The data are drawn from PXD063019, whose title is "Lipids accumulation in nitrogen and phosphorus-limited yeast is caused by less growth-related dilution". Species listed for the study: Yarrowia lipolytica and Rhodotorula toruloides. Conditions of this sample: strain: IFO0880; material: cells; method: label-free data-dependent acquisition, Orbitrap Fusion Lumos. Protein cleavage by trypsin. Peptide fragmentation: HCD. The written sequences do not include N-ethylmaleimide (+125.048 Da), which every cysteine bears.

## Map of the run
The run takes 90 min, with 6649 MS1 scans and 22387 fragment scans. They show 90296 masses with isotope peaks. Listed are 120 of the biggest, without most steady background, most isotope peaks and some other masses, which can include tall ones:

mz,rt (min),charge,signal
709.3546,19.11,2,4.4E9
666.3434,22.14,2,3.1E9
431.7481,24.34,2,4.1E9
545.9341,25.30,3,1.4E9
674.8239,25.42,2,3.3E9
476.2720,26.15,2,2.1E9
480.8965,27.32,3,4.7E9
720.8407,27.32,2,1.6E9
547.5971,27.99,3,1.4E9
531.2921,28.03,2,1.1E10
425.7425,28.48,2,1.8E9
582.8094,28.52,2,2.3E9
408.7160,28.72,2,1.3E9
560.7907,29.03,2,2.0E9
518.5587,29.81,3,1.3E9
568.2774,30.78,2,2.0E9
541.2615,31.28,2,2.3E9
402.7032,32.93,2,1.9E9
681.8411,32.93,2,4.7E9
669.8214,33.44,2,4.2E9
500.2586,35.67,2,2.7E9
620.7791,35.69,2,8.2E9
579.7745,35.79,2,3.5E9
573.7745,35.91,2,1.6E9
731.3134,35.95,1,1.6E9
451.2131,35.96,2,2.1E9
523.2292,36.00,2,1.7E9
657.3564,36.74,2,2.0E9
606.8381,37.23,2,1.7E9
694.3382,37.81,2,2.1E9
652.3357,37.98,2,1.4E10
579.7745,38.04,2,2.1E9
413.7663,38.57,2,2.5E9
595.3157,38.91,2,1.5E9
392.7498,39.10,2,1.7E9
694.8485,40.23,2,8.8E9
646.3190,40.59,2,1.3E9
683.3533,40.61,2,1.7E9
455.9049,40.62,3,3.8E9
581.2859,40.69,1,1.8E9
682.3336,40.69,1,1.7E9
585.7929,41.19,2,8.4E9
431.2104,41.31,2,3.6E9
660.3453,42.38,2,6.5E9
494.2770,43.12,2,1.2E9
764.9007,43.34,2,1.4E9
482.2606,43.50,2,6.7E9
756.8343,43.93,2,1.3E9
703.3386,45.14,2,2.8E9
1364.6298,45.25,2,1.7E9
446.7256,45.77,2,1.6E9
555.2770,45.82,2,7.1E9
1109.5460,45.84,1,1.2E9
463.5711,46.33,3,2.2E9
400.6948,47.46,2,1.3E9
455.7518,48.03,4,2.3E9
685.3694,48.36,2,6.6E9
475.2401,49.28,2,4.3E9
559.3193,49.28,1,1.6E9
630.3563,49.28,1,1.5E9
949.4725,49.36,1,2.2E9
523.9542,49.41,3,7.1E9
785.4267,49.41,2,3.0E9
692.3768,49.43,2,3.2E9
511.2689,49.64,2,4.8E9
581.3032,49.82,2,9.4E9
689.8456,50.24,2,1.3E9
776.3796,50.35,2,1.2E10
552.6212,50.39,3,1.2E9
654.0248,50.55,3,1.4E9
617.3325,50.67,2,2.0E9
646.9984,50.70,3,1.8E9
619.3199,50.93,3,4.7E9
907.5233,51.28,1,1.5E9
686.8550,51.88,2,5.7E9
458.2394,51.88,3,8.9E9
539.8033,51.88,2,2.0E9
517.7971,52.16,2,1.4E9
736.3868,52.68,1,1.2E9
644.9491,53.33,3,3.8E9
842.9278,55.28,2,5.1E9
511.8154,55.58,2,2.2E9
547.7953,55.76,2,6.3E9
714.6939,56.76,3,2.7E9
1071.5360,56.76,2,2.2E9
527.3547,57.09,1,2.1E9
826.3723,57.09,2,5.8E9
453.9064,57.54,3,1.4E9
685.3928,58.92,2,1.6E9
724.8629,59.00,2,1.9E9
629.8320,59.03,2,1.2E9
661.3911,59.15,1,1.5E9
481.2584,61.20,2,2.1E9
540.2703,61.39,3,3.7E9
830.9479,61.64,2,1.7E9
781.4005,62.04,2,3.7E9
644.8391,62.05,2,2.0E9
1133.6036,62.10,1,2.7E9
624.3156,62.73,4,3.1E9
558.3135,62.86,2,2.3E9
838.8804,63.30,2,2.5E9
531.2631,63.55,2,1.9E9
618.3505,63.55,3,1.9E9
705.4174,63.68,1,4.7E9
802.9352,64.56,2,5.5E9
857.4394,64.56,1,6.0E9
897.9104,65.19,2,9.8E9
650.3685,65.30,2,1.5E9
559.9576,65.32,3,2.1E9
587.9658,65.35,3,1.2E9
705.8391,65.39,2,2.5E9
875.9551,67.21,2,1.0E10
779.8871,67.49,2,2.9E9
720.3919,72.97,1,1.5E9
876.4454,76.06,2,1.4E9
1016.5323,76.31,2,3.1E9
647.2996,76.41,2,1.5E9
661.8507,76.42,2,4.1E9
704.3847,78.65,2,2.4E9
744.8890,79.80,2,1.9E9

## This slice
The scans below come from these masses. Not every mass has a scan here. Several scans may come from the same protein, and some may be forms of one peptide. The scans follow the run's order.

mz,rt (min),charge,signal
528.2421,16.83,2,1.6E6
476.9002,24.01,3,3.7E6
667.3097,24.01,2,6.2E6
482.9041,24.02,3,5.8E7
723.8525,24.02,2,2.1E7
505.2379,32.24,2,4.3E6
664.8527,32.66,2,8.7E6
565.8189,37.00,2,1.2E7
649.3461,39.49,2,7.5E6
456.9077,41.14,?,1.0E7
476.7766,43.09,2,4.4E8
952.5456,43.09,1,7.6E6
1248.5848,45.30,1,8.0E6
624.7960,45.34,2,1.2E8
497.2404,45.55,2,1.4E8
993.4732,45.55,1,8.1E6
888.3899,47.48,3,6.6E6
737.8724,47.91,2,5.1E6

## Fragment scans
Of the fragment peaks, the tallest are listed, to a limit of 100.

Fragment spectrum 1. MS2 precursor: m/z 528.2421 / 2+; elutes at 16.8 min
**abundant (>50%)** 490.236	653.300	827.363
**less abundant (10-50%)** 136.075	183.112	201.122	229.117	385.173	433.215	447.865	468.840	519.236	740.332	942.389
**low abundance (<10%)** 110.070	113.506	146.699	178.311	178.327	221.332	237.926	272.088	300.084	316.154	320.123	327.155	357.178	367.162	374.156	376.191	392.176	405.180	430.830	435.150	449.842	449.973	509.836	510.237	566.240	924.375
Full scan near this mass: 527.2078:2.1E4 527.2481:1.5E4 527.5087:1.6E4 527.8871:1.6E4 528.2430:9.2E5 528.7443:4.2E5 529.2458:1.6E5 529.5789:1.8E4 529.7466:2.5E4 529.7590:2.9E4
Sequence: LDSSYGGGSGR
Match probability: 99%
Source protein: Uncharacterized protein (FGENESH: predicted gene_1.258, A0A0K3C6X4)
Fragment matches: Imm-Y (136.075), a2 (201.122), b2 (229.117), b3 (316.154), y7^2 (327.155), y4 (376.191), b4-18 (385.173), y9-18^2 (405.180), y5 (433.215), y6 (490.236), precursor-18^2 (519.236), b5 (566.240), y7 (653.300), y8 (740.332), y9 (827.363), y10-18 (924.375), y10 (942.389)

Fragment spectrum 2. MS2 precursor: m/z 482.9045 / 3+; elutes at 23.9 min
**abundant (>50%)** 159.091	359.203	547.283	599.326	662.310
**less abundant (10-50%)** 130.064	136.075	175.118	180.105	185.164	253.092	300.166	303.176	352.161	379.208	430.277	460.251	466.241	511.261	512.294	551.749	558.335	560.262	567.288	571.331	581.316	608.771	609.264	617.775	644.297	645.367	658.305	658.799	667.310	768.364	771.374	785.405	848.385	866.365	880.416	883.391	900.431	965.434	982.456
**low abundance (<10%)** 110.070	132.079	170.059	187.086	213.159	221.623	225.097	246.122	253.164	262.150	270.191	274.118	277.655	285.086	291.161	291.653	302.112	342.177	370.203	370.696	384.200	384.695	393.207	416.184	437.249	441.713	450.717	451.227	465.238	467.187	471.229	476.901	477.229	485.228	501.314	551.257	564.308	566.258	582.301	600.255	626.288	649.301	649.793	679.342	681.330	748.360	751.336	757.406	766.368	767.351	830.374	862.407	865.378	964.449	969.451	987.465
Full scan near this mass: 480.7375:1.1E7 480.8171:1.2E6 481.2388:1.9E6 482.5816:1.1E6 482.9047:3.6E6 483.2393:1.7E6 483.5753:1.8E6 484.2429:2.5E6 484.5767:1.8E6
Sequence: IVDHVDSNTYQR
Match probability: 99%
Source protein: 26S proteasome regulatory subunit RPN1 (FGENESH: predicted gene_10.198, A0A0K3CM27)
Fragment matches: Imm-H (110.070), Imm-Y (136.075), y1 (175.118), a2 (185.164), b2 (213.159), y2 (303.176), VDH internal (352.161), VDHV internal (451.227), y3 (466.241), DHVD internal (467.187), precursor-18^3 (476.901), precursor-17^3 (477.229), y9-18^2 (551.257), y9-17^2 (551.749), y9^2 (560.262), b5 (564.308), y4 (567.288), y10-18^2 (608.771), y10-17^2 (609.264), y10^2 (617.775), y11-18^2 (658.305), y11-17^2 (658.799), y11^2 (667.310), b6 (679.342), y5 (681.330), b7-18 (748.360), y6-17 (751.336), b7 (766.368), y6 (768.364), b8-18 (862.407), y7-18 (865.378), y7-17 (866.365), b8 (880.416), y7 (883.391), y8-17 (965.434), y8 (982.456)
Probably co-isolated: LRNQSWDSTPSR, charge 3, m/z 482.91; its peaks: y2 (262.150), b2 (270.191), y3 (359.203), y4 (460.251), b4 (512.294), y5 (547.283), b5 (599.326), y6 (662.310), b6 (785.405), y7 (848.385), b7 (900.431), b8 (987.465)

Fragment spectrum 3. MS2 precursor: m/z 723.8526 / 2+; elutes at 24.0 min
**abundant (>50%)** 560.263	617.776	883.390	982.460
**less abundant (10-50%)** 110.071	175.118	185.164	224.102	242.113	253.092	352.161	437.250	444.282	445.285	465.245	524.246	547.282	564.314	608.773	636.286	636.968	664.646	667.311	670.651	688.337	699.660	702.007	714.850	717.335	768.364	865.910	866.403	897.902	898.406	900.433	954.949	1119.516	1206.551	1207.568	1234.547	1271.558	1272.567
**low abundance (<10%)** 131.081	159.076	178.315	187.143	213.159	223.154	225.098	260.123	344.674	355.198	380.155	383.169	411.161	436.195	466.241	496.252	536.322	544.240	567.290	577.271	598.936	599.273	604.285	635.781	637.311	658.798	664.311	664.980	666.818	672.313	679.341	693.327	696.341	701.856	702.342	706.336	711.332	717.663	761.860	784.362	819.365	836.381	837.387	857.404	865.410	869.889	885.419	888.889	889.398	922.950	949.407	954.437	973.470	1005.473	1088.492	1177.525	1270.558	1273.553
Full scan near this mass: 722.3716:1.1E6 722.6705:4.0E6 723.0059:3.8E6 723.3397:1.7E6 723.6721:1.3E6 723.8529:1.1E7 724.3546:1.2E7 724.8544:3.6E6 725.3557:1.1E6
The same neutral mass as scan 2, in a different charge state and at about the same time. Recurring here: that scan's y3, y4, y6, y7, y8, y9^2, y10^2 and y11^2.
Sequence: IVDHVDSNTYQR
Match probability: 99%
Source protein: 26S proteasome regulatory subunit RPN1 (FGENESH: predicted gene_10.198, A0A0K3CM27)
Fragment matches: Imm-H (110.071), y1 (175.118), a2 (185.164), b2 (213.159), DH-28 internal (225.098), DH internal (253.092), VDH internal (352.161), a4 (437.250), b4 (465.245), y3 (466.241), a5 (536.322), y9^2 (560.263), b5 (564.314), y4 (567.290), y10-18^2 (608.773), y10^2 (617.776), y11-17^2 (658.798), y5-17 (664.311), y11^2 (667.311), b6 (679.341), precursor-18^2 (714.850), y6 (768.364), y7 (883.390), y8 (982.460), y9 (1119.516), y10 (1234.547)

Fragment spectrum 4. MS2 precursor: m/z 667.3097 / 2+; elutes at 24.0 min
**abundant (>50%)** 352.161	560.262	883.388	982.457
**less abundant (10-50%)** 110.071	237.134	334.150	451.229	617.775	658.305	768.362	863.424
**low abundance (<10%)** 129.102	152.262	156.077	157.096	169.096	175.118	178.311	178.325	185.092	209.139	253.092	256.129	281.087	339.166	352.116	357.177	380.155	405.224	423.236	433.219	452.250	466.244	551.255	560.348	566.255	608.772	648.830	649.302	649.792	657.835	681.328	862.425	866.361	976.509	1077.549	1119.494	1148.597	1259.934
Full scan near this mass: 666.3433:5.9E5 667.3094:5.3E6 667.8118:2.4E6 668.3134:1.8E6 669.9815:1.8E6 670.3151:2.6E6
Against scan 3, this peptide measures about 113.09 Da lighter. The two peak together, so the shorter may have broken off the longer in the ion source. Shared peaks include that scan's y1, y3, y6, y7, y8, y9^2 and y10^2. Moved by the same mass: scan 3's b4 to 352.161 (b3 here), b5 to 451.229 (b4 here), b6 to 566.255 (b5 here).
Sequence: VDHVDSNTYQR
Match probability: 99%
Source protein: 26S proteasome regulatory subunit RPN1 (FGENESH: predicted gene_10.198, A0A0K3CM27)
Fragment matches: Imm-H (110.071), y1 (175.118), HV-28 internal (209.139), HV internal (237.134), DH internal (253.092), b3-18 (334.150), b3 (352.161), a4 (423.236), b4-18 (433.219), b4 (451.229), y3 (466.244), y9-18^2 (551.255), y9^2 (560.262), b5 (566.255), y10-18^2 (608.772), y10^2 (617.775), precursor-18^2 (658.305), y5 (681.328), y6 (768.362), y7-17 (866.361), y7 (883.388), y8 (982.457)

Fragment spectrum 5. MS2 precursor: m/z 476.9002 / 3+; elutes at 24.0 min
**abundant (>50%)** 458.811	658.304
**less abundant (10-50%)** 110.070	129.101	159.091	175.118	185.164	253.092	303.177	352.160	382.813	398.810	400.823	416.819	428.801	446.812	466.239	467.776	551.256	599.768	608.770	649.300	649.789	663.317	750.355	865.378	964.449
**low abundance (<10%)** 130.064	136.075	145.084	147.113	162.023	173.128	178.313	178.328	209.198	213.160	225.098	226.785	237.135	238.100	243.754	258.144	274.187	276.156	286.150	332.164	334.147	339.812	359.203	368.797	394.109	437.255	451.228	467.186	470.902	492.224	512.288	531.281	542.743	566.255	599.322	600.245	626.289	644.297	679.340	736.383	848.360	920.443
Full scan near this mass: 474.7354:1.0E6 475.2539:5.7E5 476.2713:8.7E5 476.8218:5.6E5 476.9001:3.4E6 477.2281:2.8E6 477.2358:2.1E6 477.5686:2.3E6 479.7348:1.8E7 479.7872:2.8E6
Relative to scan 3, the neutral mass is about 18.01 Da lighter. Recurring here: scan 3's b2, b6, y1 and y3. Shifted by that mass, divided by the ion's charge: that scan's y6 to 750.355, y7 to 865.378, y8 to 964.449, y9^2 to 551.256, y10^2 to 608.770.
Sequence: IVDHVDSNT(-h2o)YQR
Match probability: 85%
Source protein: 26S proteasome regulatory subunit RPN1 (FGENESH: predicted gene_10.198, A0A0K3CM27)
Fragment matches: Imm-H (110.070), Imm-Y (136.075), y1 (175.118), a2 (185.164), b2 (213.160), DH-28 internal (225.098), HV internal (237.135), DH internal (253.092), y2-17 (286.150), y2 (303.177), y5^2 (332.164), VDH internal (352.160), VDHV internal (451.228), y3 (466.239), DHVD internal (467.186), y9-17^2 (542.743), y9^2 (551.256), y10-18^2 (599.768), y10^2 (608.770), y11-18^2 (649.300), y11-17^2 (649.789), y11^2 (658.304), y5 (663.317), b6 (679.340), y6 (750.355), y7-17 (848.360), y7 (865.378), y8 (964.449)

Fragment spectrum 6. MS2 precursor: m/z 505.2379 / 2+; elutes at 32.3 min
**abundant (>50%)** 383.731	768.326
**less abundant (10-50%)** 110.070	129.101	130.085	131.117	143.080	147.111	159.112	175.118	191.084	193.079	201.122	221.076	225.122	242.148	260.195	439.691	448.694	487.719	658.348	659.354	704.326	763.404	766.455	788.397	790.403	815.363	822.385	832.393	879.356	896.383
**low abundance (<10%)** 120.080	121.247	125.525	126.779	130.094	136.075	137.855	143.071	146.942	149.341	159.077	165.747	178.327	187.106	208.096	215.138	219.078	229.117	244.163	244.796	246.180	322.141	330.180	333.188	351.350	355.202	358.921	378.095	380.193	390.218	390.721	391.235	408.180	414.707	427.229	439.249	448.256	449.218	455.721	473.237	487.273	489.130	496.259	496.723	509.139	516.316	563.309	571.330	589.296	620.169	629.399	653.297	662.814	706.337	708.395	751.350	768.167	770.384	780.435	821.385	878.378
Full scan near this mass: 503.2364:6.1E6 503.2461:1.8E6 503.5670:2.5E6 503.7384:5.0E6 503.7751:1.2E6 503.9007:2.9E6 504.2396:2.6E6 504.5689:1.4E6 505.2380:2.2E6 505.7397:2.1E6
Sequence: LQDM(ox)DMIK
Match probability: 95%
Source protein: 26S proteasome regulatory subunit RPN1 (FGENESH: predicted gene_10.198, A0A0K3CM27)
Fragment matches: y1-18 (129.101), y1-17 (130.085), y1 (147.111), b2-17 (225.122), b2 (242.148), y2 (260.195), DM(ox)D internal (378.095), y3 (391.235), y7-18^2 (439.691), y7^2 (448.694), precursor-64^2 (473.237), precursor-17^2 (496.723), y5-64 (589.296), y5 (653.297), y6-64 (704.326), y6 (768.326), y7-18 (878.378), y7-17 (879.356), y7 (896.383)

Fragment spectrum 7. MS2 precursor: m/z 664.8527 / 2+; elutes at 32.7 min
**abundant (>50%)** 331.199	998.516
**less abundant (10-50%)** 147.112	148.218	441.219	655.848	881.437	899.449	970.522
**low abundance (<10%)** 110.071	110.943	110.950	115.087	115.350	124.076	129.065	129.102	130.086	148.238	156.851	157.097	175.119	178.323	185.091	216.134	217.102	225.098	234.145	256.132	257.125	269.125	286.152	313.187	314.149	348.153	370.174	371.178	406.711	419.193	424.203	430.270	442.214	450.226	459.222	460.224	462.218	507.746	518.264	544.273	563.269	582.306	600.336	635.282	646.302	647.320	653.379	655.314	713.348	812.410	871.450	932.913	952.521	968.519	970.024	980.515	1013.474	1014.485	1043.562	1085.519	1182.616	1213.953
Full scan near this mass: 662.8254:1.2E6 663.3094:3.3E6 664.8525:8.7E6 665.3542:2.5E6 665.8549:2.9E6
Sequence: ERPQAMVSVPSK
Match probability: 99%
Source protein: 26S proteasome regulatory subunit RPN1 (FGENESH: predicted gene_10.198, A0A0K3CM27)
Fragment matches: y1-18 (129.102), y1-17 (130.086), y1 (147.112), PS-28 internal (157.097), PS internal (185.091), y2-18 (216.134), y2 (234.145), b2-17 (269.125), b2 (286.152), y3-18 (313.187), y3 (331.199), b7^2 (406.711), y4 (430.270), b8-18^2 (441.219), b8^2 (450.226), b5 (582.306), y11^2 (600.336), precursor-18^2 (655.848), b6 (713.348), b7 (812.410), a8 (871.450), b8-18 (881.437), b8 (899.449), a9 (970.522), b9-18 (980.515), b9 (998.516), y10 (1043.562), b11 (1182.616)

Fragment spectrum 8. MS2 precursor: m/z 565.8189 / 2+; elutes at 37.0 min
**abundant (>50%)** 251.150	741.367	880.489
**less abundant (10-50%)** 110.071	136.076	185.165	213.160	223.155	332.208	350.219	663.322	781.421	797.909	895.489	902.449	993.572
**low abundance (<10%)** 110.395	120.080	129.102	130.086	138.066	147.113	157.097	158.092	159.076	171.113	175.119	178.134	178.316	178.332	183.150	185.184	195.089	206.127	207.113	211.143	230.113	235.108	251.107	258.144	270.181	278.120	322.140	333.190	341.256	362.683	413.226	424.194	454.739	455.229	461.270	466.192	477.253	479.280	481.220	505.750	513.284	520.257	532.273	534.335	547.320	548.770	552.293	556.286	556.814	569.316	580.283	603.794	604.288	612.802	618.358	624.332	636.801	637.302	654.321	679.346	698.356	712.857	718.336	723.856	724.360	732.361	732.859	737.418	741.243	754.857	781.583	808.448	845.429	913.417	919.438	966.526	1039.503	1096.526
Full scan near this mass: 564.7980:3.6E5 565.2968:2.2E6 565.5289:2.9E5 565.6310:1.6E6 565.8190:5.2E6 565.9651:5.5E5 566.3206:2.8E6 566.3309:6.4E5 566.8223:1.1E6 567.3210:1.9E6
Sequence: HLVYATIGTR
Match probability: 99%
Source protein: TPT-domain-containing protein (AAT19DRAFT_16430, A0A2T0A3G7)
Fragment matches: Imm-H (110.071), Imm-Y (136.076), y1-17 (158.092), GT internal (159.076), IG internal (171.113), y1 (175.119), LV-28 internal (185.165), YA-28 internal (207.113), LV internal (213.160), a2 (223.155), YA internal (235.108), b2 (251.150), b3-18 (332.208), y3 (333.190), b3 (350.219), b4 (513.284), y5 (547.320), precursor-18^2 (556.814), y6 (618.358), y7 (781.421), y8 (880.489), y9 (993.572)

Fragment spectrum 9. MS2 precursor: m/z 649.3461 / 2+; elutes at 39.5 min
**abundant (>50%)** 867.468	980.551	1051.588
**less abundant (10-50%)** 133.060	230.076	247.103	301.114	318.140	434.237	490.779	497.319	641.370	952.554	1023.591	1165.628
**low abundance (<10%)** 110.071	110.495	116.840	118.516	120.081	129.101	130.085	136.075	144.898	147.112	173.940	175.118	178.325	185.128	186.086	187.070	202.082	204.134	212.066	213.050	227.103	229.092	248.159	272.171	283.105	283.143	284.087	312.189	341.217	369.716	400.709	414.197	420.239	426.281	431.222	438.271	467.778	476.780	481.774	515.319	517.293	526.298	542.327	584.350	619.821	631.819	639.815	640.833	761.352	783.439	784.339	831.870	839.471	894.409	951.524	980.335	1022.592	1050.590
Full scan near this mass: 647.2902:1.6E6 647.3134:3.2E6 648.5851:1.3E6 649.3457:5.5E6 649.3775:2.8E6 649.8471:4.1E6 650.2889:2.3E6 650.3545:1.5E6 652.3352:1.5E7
Sequence: RLGVASGPEIANN
Match probability: 99%
Source protein: a variant or close relative of Exostosin family-domain containing protein (AAT19DRAFT_10105, A0A2S9ZZS1)
Fragment matches: y1 (133.060), IA internal (185.128), AN internal (186.086), PE internal (227.103), y2-18 (229.092), y2-17 (230.076), y2 (247.103), y3-17 (301.114), y3 (318.140), LGVA internal (341.217), b8^2 (369.716), y4-17 (414.197), b4 (426.281), y4 (431.222), b9^2 (434.237), b10-18^2 (481.774), b10^2 (490.779), b5 (497.319), b11-18^2 (517.293), b11^2 (526.298), b6 (584.350), precursor-17^2 (640.833), b7 (641.370), y8-17 (784.339), a9 (839.471), b9 (867.468), a10 (952.554), b10 (980.551), a11 (1023.591), b11 (1051.588), b12 (1165.628)
Probably co-isolated: VDRDVVVPAVTK, charge 2, m/z 649.38; its peaks: y1 (147.112), y2 (248.159), y5 (515.319), b7 (783.439), b9 (951.524), b10 (1050.590)

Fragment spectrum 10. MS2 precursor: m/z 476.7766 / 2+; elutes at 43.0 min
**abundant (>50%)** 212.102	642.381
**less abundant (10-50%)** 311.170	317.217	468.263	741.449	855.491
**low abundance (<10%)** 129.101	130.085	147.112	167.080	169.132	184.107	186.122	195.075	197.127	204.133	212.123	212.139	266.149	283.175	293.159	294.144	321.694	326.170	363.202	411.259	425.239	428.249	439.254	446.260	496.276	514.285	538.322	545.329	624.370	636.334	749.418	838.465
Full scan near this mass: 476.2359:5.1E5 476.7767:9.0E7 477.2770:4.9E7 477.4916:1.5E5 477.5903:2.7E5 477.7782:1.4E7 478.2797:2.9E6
Sequence: PNVPVELGK
Match probability: 99%
Source protein: GDP-mannose transporter (FGENESH: predicted gene_2.558, A0A0K3C9F4)
Fragment matches: y1-18 (129.101), y1-17 (130.085), y1 (147.112), VP-28 internal (169.132), a2 (184.107), y2-18 (186.122), b2-17 (195.075), VP internal (197.127), y2 (204.133), b2 (212.102), a3 (283.175), b3-18 (293.159), b3-17 (294.144), b3 (311.170), y3 (317.217), y6^2 (321.694), PVE internal (326.170), VPVE internal (425.239), y8^2 (428.249), PVEL internal (439.254), y4 (446.260), precursor-17^2 (468.263), PVELG internal (496.276), y5 (545.329), y6-18 (624.370), b6 (636.334), y6 (642.381), y7 (741.449), b7 (749.418), y8-17 (838.465), y8 (855.491)

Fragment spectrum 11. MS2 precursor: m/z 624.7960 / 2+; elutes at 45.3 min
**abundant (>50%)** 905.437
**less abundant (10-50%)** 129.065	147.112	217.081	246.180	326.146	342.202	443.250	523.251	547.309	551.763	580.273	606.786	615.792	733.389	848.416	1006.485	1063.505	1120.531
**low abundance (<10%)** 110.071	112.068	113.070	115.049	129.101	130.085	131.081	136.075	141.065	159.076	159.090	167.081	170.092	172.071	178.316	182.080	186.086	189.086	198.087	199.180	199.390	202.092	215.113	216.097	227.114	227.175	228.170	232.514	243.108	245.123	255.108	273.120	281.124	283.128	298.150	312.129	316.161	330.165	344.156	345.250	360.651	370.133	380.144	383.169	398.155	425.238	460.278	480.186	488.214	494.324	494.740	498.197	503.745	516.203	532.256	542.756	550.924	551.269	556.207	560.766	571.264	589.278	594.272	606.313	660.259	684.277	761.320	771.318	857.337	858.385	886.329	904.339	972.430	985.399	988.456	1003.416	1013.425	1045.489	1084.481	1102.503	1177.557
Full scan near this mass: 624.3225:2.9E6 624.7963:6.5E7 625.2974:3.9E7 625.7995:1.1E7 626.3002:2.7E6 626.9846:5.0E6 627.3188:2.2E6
Sequence: AGGGTGDWSDVVK
Match probability: 99%
Source protein: DUF4604 domain-containing protein (FGENESH: predicted gene_1.85, A0A0K3C3S3)
Fragment matches: GG internal (115.049), b2 (129.065), y1-18 (129.101), y1-17 (130.085), GT-28 internal (131.081), GT-18 internal (141.065), y1 (147.112), GT internal (159.076), Imm-W (159.090), GGG internal (172.071), b3 (186.086), GGT-18 internal (198.087), a4 (215.113), GGT internal (216.097), y2-18 (228.170), b4 (243.108), y2 (246.180), GGGT internal (273.120), a5 (316.161), b5-18 (326.146), b5 (344.156), y3 (345.250), b6-18 (383.169), y4-17 (443.250), y4 (460.278), WSDV internal (488.214), y9-18^2 (494.740), b7-18 (498.197), y9^2 (503.745), b7 (516.203), y10-18^2 (523.251), y10^2 (532.256), y5 (547.309), y11-18^2 (551.763), y11^2 (560.766), y12-18^2 (580.273), y12^2 (589.278), precursor-18^2 (615.792), b8-18 (684.277), y6 (733.389), y7 (848.416), b10-18 (886.329), b10 (904.339), y8 (905.437), b11-18 (985.399), b11 (1003.416), y9 (1006.485), y10-18 (1045.489), y10 (1063.505), b12-18 (1084.481), y11 (1120.531), y12 (1177.557)

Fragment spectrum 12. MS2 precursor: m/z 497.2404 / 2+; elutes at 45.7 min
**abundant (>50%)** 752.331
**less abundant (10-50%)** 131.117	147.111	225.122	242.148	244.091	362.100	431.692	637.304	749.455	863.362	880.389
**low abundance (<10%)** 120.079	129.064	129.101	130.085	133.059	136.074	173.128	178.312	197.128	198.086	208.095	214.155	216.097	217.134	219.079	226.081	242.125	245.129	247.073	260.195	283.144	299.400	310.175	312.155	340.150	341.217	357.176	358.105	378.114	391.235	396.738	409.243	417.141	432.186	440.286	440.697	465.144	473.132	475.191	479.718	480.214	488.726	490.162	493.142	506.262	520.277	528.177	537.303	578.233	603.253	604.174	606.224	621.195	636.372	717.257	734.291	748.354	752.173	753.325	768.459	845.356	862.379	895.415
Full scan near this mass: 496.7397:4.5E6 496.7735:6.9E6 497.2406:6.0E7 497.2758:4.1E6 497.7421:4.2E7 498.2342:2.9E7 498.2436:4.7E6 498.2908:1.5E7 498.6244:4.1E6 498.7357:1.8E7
Relative to scan 6, the neutral mass is about 16.00 Da lighter. The peaks in common include that scan's b2, y1, y2 and y3. Shifted by that mass, divided by the ion's charge: scan 6's y5 to 637.304, y6 to 752.331, y7 to 880.389, y7^2 to 440.697.
Sequence: LQDMDMIK
Match probability: 99%
Source protein: 26S proteasome regulatory subunit RPN1 (FGENESH: predicted gene_10.198, A0A0K3CM27)
Fragment matches: y1-18 (129.101), y1-17 (130.085), y1 (147.111), a2 (214.155), QD-28 internal (216.097), DM-28 internal (219.079), b2-17 (225.122), b2 (242.148), QD internal (244.091), DM internal (247.073), y2 (260.195), b3-17 (340.150), b3 (357.176), DMD internal (362.100), MDM internal (378.114), y3 (391.235), y7-18^2 (431.692), y7-17^2 (432.186), y7^2 (440.697), precursor-17^2 (488.726), QDMD internal (490.162), DMDM internal (493.142), y4 (506.262), b5 (603.253), y5 (637.304), b6-17 (717.257), b6 (734.291), y6 (752.331), y7-18 (862.379), y7-17 (863.362), y7 (880.389)

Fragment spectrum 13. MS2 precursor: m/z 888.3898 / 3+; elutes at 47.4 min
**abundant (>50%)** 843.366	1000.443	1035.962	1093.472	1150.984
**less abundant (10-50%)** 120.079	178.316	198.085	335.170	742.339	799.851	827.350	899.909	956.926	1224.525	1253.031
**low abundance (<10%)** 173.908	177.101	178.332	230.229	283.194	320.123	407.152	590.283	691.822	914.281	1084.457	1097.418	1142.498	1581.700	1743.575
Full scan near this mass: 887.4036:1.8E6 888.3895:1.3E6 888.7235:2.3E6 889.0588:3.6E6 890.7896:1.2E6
Sequence: ASGFDDASNISDTGNRLDSSYGGGSGR
Match probability: 99%
Source protein: Uncharacterized protein (FGENESH: predicted gene_1.258, A0A0K3C6X4)
Fragment matches: Imm-F (120.079), b3-18 (198.085), SGFD internal (407.152), y15^2 (742.339), y16^2 (799.851), y9 (827.350), y17^2 (843.366), y18^2 (899.909), y19^2 (956.926), y20^2 (1000.443), y21^2 (1035.962), y22^2 (1093.472), y23^2 (1150.984), y24^2 (1224.525), y25^2 (1253.031)

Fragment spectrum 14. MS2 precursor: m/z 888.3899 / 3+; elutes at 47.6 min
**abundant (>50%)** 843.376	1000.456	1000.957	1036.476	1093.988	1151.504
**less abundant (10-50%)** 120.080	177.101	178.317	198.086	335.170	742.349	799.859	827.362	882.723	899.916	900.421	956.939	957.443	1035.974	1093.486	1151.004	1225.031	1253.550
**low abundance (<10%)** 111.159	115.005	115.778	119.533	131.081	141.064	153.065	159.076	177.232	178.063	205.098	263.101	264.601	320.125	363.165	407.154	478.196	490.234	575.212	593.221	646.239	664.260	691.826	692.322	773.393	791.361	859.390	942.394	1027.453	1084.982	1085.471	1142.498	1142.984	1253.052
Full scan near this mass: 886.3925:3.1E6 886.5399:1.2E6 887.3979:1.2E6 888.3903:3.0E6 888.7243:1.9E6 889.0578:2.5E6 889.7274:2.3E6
The same precursor as scan 13 and at about the same time. The peaks in common include scan 13's y17^2, y18^2, y19^2, y20^2, y21^2, y22^2, y23^2 and y25^2.
Sequence: ASGFDDASNISDTGNRLDSSYGGGSGR
Match probability: 99%
Source protein: Uncharacterized protein (FGENESH: predicted gene_1.258, A0A0K3C6X4)
Fragment matches: Imm-F (120.080), a2 (131.081), b2-18 (141.064), b2 (159.076), GF-28 internal (177.101), b3-18 (198.086), GF internal (205.098), FD internal (263.101), GFD internal (320.125), a4 (335.170), b4 (363.165), SGFD internal (407.154), b5 (478.196), y6 (490.234), b6-18 (575.212), b6 (593.221), b7-18 (646.239), b7 (664.260), y14^2 (691.826), y14^2+i (692.322), y15^2 (742.349), y16^2 (799.859), y9 (827.362), y17^2 (843.376), precursor-17^3 (882.723), y18^2 (899.916), y18^2+i (900.421), y10 (942.394), y19^2 (956.939), y19^2+i (957.443), y20^2 (1000.456), y20^2+i (1000.957), y21-17^2 (1027.453), y21^2 (1035.974), y21^2+i (1036.476), y22-17^2 (1084.982), y22^2 (1093.486), y22^2+i (1093.988), y23-17^2 (1142.498), y23^2 (1151.004), y23^2+i (1151.504), y25^2 (1253.052)

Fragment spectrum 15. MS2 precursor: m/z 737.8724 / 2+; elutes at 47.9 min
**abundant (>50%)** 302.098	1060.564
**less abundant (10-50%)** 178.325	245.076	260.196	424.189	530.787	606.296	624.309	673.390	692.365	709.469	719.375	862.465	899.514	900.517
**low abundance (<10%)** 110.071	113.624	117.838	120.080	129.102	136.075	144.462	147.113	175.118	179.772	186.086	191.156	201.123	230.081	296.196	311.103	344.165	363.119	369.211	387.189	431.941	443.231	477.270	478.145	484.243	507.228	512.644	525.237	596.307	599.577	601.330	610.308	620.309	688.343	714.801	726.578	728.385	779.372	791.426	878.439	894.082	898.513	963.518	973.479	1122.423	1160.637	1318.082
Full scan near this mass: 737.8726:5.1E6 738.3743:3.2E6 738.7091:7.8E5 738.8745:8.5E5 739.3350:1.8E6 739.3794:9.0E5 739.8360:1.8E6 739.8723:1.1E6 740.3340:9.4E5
Sequence: DEGLPTAVTNATSAK
Match probability: 99%
Source protein: TPT-domain-containing protein (AAT19DRAFT_16430, A0A2T0A3G7)
Fragment matches: y1-18 (129.102), y1 (147.113), NA internal (186.086), y2-17 (201.123), b2 (245.076), b3 (302.098), GLPT internal (369.211), y5 (477.270), y11^2 (530.787), y7 (692.365), y8 (791.426), y9 (862.465), y10 (963.518), y11 (1060.564)

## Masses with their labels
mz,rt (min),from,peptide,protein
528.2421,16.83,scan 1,LDSSYGGGSGR,Uncharacterized protein (A0A0K3C6X4)
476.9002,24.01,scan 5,IVDHVDSNT(-h2o)YQR,26S proteasome regulatory subunit RPN1 (A0A0K3CM27)
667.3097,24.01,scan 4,VDHVDSNTYQR,26S proteasome regulatory subunit RPN1 (A0A0K3CM27)
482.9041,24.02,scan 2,IVDHVDSNTYQR,26S proteasome regulatory subunit RPN1 (A0A0K3CM27)
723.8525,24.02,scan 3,IVDHVDSNTYQR,26S proteasome regulatory subunit RPN1 (A0A0K3CM27)
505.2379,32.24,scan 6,LQDM(ox)DMIK,26S proteasome regulatory subunit RPN1 (A0A0K3CM27)
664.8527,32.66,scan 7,ERPQAMVSVPSK,26S proteasome regulatory subunit RPN1 (A0A0K3CM27)
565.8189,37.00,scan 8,HLVYATIGTR,TPT-domain-containing protein (A0A2T0A3G7)
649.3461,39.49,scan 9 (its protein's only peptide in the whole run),RLGVASGPEIANN,a variant or close relative of Exostosin family-domain containing protein (A0A2S9ZZS1) (rests on one peptide)
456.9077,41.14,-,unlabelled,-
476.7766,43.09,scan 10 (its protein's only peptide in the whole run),PNVPVELGK,GDP-mannose transporter (A0A0K3C9F4) (rests on one peptide)
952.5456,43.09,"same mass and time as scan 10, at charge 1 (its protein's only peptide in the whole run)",PNVPVELGK,GDP-mannose transporter (A0A0K3C9F4) (rests on one peptide)
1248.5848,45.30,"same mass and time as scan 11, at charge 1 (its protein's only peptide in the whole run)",AGGGTGDWSDVVK,DUF4604 domain-containing protein (A0A0K3C3S3) (rests on one peptide)
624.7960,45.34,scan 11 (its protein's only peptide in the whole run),AGGGTGDWSDVVK,DUF4604 domain-containing protein (A0A0K3C3S3) (rests on one peptide)
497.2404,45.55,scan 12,LQDMDMIK,26S proteasome regulatory subunit RPN1 (A0A0K3CM27)
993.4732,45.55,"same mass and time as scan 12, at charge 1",LQDMDMIK,26S proteasome regulatory subunit RPN1 (A0A0K3CM27)
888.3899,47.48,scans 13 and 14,ASGFDDASNISDTGNRLDSSYGGGSGR,Uncharacterized protein (A0A0K3C6X4)
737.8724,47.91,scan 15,DEGLPTAVTNATSAK,TPT-domain-containing protein (A0A2T0A3G7)

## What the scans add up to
- Scans 1, 13 and 14: 2 peptides of Uncharacterized protein (FGENESH: predicted gene_1.258, A0A0K3C6X4). These scans cover residues 164-190 of its 257 residues.
- Scans 2, 3, 4, 5, 6, 7 and 12: 4 peptides of 26S proteasome regulatory subunit RPN1 (FGENESH: predicted gene_10.198, A0A0K3CM27). These scans cover residues 7-18, 264-275 and 319-326 of its 940 residues.
- Scans 8 and 15: 2 peptides of TPT-domain-containing protein (AAT19DRAFT_16430, A0A2T0A3G7). These scans cover residues 30-44 and 97-106 of its 340 residues.